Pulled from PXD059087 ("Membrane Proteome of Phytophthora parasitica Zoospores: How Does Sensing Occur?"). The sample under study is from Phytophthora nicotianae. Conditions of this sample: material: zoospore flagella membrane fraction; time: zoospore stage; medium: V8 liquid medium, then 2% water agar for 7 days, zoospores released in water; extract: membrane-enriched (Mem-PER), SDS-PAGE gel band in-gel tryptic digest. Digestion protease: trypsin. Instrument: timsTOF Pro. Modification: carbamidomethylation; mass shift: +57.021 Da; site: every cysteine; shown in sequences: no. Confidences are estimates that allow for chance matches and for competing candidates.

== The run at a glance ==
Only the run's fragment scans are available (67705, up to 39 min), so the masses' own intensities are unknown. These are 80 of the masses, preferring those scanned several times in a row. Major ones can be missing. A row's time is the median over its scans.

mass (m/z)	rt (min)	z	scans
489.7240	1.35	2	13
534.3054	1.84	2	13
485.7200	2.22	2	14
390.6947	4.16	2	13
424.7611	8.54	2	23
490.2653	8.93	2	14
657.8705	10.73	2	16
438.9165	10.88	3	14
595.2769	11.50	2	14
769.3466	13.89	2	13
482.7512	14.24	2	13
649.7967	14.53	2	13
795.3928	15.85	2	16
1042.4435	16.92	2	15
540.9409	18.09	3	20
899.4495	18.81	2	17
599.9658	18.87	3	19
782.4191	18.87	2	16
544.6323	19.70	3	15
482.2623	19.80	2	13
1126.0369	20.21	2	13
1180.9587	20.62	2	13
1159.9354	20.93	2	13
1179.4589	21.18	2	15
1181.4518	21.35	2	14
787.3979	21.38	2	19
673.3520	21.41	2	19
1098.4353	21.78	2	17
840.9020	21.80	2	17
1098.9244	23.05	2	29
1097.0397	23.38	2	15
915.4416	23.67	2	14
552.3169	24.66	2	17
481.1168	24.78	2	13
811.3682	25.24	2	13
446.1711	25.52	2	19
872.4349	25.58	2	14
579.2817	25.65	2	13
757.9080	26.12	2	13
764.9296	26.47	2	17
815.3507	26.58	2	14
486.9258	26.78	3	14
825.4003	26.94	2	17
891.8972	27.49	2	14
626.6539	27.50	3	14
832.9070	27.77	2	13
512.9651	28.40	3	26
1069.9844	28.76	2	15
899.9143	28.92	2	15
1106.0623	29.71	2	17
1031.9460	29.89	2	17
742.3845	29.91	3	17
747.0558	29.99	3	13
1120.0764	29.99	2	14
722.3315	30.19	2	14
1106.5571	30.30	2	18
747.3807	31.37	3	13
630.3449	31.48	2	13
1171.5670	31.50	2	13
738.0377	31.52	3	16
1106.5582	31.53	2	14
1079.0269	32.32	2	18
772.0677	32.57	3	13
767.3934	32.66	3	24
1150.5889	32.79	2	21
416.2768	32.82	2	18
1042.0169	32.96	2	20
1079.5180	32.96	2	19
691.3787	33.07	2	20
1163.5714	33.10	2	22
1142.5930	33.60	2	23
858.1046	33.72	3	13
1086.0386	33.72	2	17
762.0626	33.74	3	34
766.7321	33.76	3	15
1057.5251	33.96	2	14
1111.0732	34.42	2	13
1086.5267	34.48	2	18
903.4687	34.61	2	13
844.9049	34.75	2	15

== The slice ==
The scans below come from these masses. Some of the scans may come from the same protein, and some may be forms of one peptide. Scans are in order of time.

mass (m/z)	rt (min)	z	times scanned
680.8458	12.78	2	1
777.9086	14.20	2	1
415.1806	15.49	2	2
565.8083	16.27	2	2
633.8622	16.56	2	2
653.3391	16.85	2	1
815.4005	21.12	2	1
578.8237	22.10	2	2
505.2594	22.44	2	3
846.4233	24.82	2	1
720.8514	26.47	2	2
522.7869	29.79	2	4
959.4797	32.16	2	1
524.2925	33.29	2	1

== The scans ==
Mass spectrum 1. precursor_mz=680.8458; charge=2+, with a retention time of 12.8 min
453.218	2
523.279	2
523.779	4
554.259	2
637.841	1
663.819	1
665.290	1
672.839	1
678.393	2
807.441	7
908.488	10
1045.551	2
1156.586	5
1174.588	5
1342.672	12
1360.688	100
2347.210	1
Peaks accounted for: 678.393 is y5, 807.441 is y6 +E, 908.488 is y7 +T, 1045.551 is y8 +H, 523.279 is y8++, 1174.588 is y9 +E, 453.218 is b4, 554.259 is b5 +T, 1156.586 is y9-H2O, 665.290 is b6-H2O, 1360.688 is p
Top candidate: SVEHTEVYQLR
Reliability: near certain

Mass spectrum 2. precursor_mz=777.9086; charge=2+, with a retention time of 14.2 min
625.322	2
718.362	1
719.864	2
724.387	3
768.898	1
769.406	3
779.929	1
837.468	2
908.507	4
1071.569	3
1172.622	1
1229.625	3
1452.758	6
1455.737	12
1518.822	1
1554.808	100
Peaks accounted for: 625.322 is y5, 724.387 is y6 +V, 837.468 is y7 +L, 908.507 is y8 +A, 1071.569 is y9 +Y, 1172.622 is y10 +T, 1229.625 is y11 +G, 1455.737 is y13 +PE, 719.864 is y13-NH3++, 768.898 is p-H2O++, 1554.808 is p
Top candidate: VPEGTYALVQHQGR
Reliability: near certain

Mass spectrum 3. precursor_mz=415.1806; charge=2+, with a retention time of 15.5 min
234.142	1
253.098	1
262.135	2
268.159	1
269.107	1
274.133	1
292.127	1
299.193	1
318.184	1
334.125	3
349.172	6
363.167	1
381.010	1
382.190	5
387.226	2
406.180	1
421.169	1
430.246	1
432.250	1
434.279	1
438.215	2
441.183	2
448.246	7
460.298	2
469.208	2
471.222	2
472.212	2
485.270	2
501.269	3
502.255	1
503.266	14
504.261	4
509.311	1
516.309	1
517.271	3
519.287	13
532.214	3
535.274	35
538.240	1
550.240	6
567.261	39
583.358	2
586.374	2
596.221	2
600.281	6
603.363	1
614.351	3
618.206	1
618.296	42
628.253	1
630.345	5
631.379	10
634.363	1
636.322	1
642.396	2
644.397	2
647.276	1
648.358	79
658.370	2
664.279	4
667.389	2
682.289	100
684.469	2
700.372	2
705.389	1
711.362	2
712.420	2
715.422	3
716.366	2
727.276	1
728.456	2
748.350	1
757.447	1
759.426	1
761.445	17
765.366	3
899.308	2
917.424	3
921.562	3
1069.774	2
Peaks accounted for: no ion series assigned
Top candidate: none found

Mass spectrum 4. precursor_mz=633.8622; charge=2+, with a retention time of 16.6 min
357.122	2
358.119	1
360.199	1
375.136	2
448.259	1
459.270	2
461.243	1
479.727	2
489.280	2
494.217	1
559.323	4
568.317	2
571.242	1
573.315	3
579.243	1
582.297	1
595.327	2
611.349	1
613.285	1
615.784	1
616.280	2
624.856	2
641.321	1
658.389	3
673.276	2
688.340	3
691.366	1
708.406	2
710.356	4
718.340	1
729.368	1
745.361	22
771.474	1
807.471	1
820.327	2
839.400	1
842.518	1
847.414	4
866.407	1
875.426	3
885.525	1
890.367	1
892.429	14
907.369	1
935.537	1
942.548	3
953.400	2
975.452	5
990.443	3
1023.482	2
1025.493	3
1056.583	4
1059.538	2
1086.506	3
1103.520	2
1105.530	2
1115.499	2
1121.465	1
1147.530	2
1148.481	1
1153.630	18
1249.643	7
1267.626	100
Peaks accounted for: no ion series assigned
Top candidate: no peptide assigned
Several fragments fit a peptide of similar m/z: ENMFGDNVNAR (2+), giving 360.199 is y3, 375.136 is b3, 459.270 is y4, 688.340 is y6, 745.361 is y7, 892.429 is y8

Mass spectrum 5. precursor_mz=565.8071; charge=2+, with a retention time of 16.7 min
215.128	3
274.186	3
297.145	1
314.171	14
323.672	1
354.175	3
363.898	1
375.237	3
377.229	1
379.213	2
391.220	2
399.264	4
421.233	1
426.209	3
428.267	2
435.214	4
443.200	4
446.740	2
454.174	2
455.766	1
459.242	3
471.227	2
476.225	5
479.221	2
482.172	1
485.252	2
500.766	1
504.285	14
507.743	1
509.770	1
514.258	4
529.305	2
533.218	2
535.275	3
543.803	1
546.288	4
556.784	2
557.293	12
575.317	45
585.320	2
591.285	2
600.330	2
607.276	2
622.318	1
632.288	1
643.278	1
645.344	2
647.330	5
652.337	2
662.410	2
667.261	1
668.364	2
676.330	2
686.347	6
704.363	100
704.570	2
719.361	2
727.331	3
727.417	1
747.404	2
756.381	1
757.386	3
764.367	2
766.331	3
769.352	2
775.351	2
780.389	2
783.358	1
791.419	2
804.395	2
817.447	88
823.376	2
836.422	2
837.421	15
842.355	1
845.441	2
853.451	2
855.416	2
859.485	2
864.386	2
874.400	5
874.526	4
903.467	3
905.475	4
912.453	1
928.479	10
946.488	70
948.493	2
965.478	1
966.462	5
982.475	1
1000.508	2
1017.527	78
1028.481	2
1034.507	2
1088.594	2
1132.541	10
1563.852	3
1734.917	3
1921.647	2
Peaks accounted for: 274.186 is y2 +VR, 375.237 is y3 +T, 504.285 is y4 +E, 575.317 is y5 +A, 704.363 is y6 +E, 817.447 is y7 +I, 946.488 is y8 +E, 1017.527 is y9 +A, 314.171 is b3 +IAE, 756.381 is b7, 686.347 is y6-H2O, 928.479 is y8-H2O, 1000.508 is y9-NH3, 557.293 is p-NH3++
Top candidate: IAEIEAETVR
Reliability: near certain

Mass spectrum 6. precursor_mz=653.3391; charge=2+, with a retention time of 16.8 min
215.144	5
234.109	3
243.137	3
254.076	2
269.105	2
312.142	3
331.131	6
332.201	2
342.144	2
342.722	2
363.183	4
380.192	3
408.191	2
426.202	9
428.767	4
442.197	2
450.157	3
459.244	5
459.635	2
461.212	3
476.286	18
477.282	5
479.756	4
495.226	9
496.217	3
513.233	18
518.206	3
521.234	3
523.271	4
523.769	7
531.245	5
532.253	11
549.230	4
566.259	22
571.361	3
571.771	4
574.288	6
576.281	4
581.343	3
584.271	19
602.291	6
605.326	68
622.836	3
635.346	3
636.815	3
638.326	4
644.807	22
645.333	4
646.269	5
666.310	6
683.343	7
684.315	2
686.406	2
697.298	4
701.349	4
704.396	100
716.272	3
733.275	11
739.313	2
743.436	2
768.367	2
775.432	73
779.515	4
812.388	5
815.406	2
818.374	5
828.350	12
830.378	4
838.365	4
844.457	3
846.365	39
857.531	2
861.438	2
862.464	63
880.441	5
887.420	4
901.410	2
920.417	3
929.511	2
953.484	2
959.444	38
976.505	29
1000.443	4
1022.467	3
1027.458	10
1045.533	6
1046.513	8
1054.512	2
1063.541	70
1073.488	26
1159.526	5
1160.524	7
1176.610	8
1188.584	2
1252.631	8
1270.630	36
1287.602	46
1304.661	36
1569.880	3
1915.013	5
Peaks accounted for: 476.286 is y4, 605.326 is y5 +E, 704.396 is y6 +V, 775.432 is y7 +A, 862.464 is y8 +S, 976.505 is y9 +N, 1063.541 is y10 +S, 1176.610 is y11 +L, 243.137 is b2 +EL, 531.245 is b5 +SNS, 701.349 is b7 +AV, 844.457 is y8-H2O, 479.756 is y9-H2O++, 1045.533 is y10-H2O, 1046.513 is y10-NH3, 523.271 is y10-H2O++, 426.202 is b4-H2O, 513.233 is b5-H2O, 584.271 is b6-H2O, 683.343 is b7-H2O, 684.315 is b7-NH3, 812.388 is b8-H2O
Top candidate: ELSNSAVESTIR
Reliability: near certain

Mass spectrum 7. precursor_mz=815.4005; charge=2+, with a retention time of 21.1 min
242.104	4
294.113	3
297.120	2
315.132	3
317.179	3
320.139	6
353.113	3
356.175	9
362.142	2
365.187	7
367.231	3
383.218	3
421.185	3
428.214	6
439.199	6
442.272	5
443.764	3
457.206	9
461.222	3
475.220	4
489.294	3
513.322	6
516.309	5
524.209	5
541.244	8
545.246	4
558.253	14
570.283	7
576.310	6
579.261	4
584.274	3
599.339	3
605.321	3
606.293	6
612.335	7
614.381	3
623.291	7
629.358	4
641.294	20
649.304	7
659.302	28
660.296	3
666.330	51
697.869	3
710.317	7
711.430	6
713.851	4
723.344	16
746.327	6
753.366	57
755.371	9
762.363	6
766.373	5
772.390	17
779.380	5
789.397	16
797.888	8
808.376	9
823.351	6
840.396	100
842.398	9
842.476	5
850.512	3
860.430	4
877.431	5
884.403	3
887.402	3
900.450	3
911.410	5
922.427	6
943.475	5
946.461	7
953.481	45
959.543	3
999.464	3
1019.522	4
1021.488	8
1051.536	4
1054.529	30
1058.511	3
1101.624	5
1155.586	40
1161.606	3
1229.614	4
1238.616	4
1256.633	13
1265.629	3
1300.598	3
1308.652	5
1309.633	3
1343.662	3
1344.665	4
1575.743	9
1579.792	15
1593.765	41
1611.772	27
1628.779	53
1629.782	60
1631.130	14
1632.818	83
Peaks accounted for: 365.187 is y3 +MSK, 666.330 is y6 +PGF, 753.366 is y7 +S, 840.396 is y8 +S, 953.481 is y9 +I, 1054.529 is y10 +T, 1155.586 is y11 +T, 1256.633 is y12 +T, 1343.662 is y13 +S, 475.220 is b5, 877.431 is b9, 649.304 is y6-NH3, 1238.616 is y12-H2O, 713.851 is y14-H2O++, 457.206 is b5-H2O, 558.253 is b6-H2O, 659.302 is b7-H2O, 660.296 is b7-NH3, 772.390 is b8-H2O, 946.461 is b10-H2O, 1629.782 is p, 1344.665 is y13 iso1
Top candidate: ANTSTTTISSPGFMSK
Reliability: near certain

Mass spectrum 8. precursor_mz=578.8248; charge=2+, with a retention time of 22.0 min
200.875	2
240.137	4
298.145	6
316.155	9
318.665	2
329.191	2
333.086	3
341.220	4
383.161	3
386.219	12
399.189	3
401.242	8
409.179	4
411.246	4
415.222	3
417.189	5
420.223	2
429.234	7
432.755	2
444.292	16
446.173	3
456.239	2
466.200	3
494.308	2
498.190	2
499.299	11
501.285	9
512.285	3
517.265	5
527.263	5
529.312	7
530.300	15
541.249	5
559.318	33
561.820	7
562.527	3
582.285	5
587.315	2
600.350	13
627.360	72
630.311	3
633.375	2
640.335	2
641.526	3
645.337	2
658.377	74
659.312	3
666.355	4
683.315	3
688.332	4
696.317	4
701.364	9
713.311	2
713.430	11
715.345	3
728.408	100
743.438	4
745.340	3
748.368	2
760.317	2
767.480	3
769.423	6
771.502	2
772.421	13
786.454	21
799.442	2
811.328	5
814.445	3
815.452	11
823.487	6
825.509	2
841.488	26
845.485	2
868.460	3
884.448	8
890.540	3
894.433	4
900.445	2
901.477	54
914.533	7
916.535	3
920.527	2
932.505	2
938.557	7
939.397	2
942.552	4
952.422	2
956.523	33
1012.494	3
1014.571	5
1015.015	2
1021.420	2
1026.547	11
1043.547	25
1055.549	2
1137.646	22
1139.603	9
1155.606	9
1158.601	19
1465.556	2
Peaks accounted for: 386.219 is y3 +PNR, 499.299 is y4 +L, 627.360 is y6 +GA, 728.408 is y7 +T, 841.488 is y8 +L, 956.523 is y9 +D, 1043.547 is y10 +S, 316.155 is b3 +LSD, 429.234 is b4 +L, 587.315 is b6 +TG, 823.487 is y8-H2O, 298.145 is b3-H2O, 640.335 is b7-H2O, 401.242 is a4
Top candidate: LSDLTGALPNR
Reliability: near certain
Probably mixed in: GSIDQVDGIVR (2+), giving 444.292 is y4, 559.318 is y5, 786.454 is y7, 901.477 is y8

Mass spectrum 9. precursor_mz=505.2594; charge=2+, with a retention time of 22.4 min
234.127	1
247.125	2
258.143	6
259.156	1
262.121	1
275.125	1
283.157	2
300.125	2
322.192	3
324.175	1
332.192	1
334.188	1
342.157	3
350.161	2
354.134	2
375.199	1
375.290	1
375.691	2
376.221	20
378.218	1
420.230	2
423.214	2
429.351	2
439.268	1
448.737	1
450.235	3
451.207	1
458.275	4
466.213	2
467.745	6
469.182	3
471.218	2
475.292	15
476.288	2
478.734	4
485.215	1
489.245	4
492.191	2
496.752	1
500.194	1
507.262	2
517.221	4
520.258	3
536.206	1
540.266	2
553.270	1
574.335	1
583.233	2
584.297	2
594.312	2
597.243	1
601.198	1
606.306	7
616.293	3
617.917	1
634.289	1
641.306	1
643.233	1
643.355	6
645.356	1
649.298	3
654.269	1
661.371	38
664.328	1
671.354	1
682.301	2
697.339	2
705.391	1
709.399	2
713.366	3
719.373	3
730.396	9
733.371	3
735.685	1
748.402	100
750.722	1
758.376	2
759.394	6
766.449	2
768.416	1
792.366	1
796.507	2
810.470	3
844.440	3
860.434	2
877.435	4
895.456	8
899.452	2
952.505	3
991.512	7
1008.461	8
Peaks accounted for: 376.221 is y3 +TQK, 475.292 is y4 +V, 661.371 is y5 +W, 748.402 is y6 +S, 895.456 is y7 +F, 952.505 is y8 +G, 262.121 is b3 +GGF, 634.289 is b6 +SWV, 258.143 is y2-NH3, 643.355 is y5-H2O, 730.396 is y6-H2O, 467.745 is y8-H2O++, 517.221 is b5-H2O, 616.293 is b6-H2O, 234.127 is a3, 606.306 is a6, 496.752 is p-NH3++, 520.258 is internal FSWV
Top candidate: GGFSWVTQK
Reliability: near certain

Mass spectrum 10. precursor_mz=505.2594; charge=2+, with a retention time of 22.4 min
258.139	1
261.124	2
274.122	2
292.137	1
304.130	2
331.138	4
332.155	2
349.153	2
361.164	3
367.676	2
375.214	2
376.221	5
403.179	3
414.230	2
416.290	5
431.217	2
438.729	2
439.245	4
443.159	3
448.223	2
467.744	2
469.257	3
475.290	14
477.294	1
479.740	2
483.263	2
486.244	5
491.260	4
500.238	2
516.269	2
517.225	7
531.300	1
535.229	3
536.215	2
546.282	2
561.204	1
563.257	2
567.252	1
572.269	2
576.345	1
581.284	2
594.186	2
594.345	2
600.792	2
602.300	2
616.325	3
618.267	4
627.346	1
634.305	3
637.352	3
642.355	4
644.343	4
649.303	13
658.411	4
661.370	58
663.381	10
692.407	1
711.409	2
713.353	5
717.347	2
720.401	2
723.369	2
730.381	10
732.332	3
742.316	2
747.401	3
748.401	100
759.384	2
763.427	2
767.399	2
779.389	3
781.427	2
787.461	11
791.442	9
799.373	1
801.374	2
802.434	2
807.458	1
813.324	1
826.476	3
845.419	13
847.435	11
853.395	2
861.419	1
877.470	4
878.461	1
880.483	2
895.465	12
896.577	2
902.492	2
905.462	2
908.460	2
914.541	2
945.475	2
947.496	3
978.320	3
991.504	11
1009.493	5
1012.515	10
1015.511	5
Same precursor as scan 9 and at about the same time. Recurring here: that scan's y3, y4, y5, y6 and y7.
Peaks accounted for: 376.221 is y3 +TQK, 475.290 is y4 +V, 661.370 is y5 +W, 748.401 is y6 +S, 895.465 is y7 +F, 349.153 is b4, 535.229 is b5 +W, 634.305 is b6 +V, 644.343 is y5-NH3, 877.470 is y7-H2O, 467.744 is y8-H2O++, 331.138 is b4-H2O, 517.225 is b5-H2O, 717.347 is b7-H2O, 274.122 is internal SW
Top candidate: GGFSWVTQK
Reliability: near certain

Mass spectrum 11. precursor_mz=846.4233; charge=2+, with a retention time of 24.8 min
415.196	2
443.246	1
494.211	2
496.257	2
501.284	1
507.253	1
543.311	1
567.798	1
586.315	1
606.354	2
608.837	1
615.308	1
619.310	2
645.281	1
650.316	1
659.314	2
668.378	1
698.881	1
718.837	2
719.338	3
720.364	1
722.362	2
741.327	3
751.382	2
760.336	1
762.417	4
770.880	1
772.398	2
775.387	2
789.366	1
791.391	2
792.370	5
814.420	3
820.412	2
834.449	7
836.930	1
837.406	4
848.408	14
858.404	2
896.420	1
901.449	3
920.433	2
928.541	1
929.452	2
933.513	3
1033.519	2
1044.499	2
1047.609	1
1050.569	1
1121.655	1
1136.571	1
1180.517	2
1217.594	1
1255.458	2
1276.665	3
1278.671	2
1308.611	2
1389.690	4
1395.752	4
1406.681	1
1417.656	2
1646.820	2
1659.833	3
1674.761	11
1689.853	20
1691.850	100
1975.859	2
Peaks accounted for: 619.310 is y5, 720.364 is y6 +T, 791.391 is y7 +A, 920.433 is y8 +E, 1033.519 is y9 +L, 1308.611 is y11 +M[Oxidation]Q, 718.837 is y12++ +Q, 775.387 is y13++ +L, 659.314 is b6, 772.398 is b7 +L, 901.449 is b8 +E, 814.420 is p-CH4SO++, 837.406 is p-H2O++
Top candidate: AALQM[Oxidation]QLEATTDEVR
Reliability: very likely

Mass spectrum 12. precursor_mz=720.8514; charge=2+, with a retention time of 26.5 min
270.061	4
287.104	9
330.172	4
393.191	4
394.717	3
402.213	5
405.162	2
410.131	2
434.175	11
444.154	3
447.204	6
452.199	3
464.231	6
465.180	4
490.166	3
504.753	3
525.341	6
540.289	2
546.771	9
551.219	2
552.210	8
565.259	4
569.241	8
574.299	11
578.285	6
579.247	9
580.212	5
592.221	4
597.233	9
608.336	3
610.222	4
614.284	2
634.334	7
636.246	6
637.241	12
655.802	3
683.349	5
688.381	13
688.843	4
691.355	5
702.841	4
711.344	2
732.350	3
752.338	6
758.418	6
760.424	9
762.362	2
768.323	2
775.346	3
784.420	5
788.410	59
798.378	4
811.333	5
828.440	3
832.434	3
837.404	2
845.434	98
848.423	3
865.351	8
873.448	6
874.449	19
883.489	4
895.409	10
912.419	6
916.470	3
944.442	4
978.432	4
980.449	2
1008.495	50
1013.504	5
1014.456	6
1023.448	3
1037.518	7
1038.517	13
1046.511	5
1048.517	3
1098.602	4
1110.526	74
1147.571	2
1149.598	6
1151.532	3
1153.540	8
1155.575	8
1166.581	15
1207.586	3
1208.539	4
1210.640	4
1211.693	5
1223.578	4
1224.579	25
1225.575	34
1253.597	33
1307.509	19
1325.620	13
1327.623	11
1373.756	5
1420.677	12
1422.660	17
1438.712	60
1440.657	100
Peaks accounted for: no ion series assigned
Top candidate: no reliable match
Several fragments fit a peptide of similar m/z: NGDFYGPGGIASMR (2+), giving 393.191 is y3, 464.231 is y4, 597.233 is b5, 634.334 is y6, 691.355 is y7, 788.410 is y8, 845.434 is y9, 865.351 is b9, 978.432 is b10, 1008.495 is y10

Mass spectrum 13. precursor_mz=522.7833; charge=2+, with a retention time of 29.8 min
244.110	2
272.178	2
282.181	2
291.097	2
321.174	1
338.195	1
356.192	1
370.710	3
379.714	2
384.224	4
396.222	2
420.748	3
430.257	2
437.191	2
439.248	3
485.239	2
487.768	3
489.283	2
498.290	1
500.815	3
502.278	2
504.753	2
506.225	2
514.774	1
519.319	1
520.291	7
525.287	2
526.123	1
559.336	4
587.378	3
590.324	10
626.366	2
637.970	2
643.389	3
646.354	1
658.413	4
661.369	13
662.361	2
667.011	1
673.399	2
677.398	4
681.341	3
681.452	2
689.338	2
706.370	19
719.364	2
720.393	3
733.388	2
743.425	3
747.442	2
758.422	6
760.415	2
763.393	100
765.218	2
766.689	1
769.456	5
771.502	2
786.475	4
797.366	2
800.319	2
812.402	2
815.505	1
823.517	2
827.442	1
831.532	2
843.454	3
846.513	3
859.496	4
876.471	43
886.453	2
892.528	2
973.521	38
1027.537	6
Peaks accounted for: 520.291 is y4, 706.370 is y5 +W, 763.393 is y6 +G, 876.471 is y7 +I, 973.521 is y8 +P, 282.181 is b3 +API, 525.287 is b5 +GW, 356.192 is y3-NH3, 502.278 is y4-H2O, 689.338 is y5-NH3, 244.110 is internal GW
Top candidate: APIGWFTPR
Reliability: near certain

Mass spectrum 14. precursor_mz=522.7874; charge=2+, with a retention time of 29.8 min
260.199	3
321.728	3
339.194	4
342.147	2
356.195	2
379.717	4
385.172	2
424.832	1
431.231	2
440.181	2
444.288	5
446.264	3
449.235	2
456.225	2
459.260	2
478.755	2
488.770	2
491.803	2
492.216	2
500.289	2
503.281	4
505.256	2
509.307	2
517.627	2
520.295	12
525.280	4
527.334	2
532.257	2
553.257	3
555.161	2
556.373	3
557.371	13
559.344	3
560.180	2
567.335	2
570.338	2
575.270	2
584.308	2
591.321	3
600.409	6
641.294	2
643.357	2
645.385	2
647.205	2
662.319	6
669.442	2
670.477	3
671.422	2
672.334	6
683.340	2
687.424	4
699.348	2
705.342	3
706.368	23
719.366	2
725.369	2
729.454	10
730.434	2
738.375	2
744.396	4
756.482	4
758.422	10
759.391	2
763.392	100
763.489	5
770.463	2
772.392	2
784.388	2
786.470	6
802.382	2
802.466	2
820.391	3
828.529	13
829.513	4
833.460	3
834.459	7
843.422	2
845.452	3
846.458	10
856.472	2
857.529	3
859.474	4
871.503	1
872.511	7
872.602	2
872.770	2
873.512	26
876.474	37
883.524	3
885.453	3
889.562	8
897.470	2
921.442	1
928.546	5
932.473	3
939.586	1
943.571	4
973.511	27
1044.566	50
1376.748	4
Same precursor as scan 13 and at about the same time. Recurring here: that scan's b5, y4, y5, y6, y7 and y8.
Peaks accounted for: 520.295 is y4, 706.368 is y5 +W, 763.392 is y6 +G, 876.474 is y7 +I, 973.511 is y8 +P, 525.280 is b5, 356.195 is y3-NH3, 478.755 is y8-NH3++, 1044.566 is p, 532.257 is internal WFTP
Top candidate: APIGWFTPR
Reliability: near certain

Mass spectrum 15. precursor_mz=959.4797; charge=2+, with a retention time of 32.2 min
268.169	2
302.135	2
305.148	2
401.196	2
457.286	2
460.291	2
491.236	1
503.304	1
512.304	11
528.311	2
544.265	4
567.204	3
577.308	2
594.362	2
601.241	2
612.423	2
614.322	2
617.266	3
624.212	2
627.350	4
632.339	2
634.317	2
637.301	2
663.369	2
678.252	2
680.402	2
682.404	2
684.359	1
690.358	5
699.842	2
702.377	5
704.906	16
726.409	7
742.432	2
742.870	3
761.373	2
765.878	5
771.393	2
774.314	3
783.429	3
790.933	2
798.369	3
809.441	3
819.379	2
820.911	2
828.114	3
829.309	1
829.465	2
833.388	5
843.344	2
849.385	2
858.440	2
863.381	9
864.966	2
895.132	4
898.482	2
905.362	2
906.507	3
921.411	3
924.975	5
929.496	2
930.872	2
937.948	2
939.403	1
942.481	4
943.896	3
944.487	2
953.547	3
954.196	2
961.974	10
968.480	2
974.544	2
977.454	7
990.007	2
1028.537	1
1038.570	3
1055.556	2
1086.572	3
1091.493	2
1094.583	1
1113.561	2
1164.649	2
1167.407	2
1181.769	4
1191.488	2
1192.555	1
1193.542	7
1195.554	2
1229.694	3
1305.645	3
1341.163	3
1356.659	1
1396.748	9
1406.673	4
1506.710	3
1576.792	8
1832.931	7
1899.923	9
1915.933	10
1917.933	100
Peaks accounted for: 634.317 is y6, 863.381 is y9 +GGD, 1091.493 is y11 +DI, 1192.555 is y12 +T, 512.304 is b5, 726.409 is b7 +DV, 942.481 is b9 +TD, 1055.556 is b10 +I, 637.301 is y13-H2O++, 809.441 is b8-H2O, 1094.583 is b11-H2O, 1917.933 is p
Top candidate: LLDAVDVTDIGGDSDTGVR
Reliability: very likely

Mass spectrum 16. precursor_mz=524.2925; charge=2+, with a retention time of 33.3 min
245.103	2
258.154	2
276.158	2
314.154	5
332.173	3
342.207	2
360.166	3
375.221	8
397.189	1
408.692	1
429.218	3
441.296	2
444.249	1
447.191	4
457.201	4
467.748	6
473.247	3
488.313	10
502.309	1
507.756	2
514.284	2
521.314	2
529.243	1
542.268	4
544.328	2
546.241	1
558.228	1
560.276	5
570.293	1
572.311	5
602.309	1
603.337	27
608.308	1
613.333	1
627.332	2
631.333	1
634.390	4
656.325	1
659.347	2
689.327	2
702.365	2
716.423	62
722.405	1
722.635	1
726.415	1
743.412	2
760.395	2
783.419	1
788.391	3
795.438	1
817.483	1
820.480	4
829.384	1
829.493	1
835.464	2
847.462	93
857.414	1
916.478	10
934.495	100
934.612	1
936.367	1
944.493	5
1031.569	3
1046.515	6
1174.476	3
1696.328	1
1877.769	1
Peaks accounted for: 276.158 is y2 +EK, 375.221 is y3 +V, 488.313 is y4 +L, 603.337 is y5 +D, 716.423 is y6 +L, 847.462 is y7 +M, 934.495 is y8 +S, 467.748 is y8++, 560.276 is b5, 916.478 is y8-H2O, 314.154 is b3-H2O, 542.268 is b5-H2O, 447.191 is internal SMLD, 473.247 is internal MLDL
Top candidate: LSMLDLVEK
Reliability: near certain

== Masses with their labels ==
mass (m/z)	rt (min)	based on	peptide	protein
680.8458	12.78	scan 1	SVEHTEVYQLR	Band 7 domain-containing protein (W2K7S3)
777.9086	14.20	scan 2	VPEGTYALVQHQGR	Band 7 domain-containing protein (W2K7S3)
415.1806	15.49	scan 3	no label	-
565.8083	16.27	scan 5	IAEIEAETVR	Band 7 domain-containing protein (W2K7S3)
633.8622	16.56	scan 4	no label	-
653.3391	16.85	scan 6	ELSNSAVESTIR	2,4-dienoyl-CoA reductase (W2JKY1)
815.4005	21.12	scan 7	ANTSTTTISSPGFMSK	Transmembrane protein (A0A0W8C4W3)
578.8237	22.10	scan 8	LSDLTGALPNR	Transmembrane protein (A0A0W8C4W3)
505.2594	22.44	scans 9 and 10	GGFSWVTQK	2,4-dienoyl-CoA reductase (W2JKY1)
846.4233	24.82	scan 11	AALQM[Oxidation]QLEATTDEVR	Band 7 domain-containing protein (W2K7S3)
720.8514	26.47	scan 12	no label	-
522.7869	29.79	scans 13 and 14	APIGWFTPR	2,4-dienoyl-CoA reductase (W2JKY1)
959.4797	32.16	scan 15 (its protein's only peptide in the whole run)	LLDAVDVTDIGGDSDTGVR	Putative auto-transporter adhesin head GIN domain-containing protein (W2I5E4) (rests on one peptide)
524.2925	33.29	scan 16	LSMLDLVEK	2,4-dienoyl-CoA reductase (W2JKY1)

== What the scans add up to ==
- Scans 1, 2, 5 and 11: 4 peptides of Band 7 domain-containing protein (L914_18548, W2K7S3). These scans cover residues 63-76, 183-193, 368-377 and 398-412 of its 499 residues.
- Scans 6, 9, 10, 13, 14 and 16: 4 peptides of 2,4-dienoyl-CoA reductase (L916_03839, W2JKY1). These scans cover residues 122-142, 216-224 and 267-275 of its 725 residues.
- Scans 7 and 8: 2 peptides of Transmembrane protein (AM587_10013307, A0A0W8C4W3). These scans cover residues 115-141 of its 235 residues.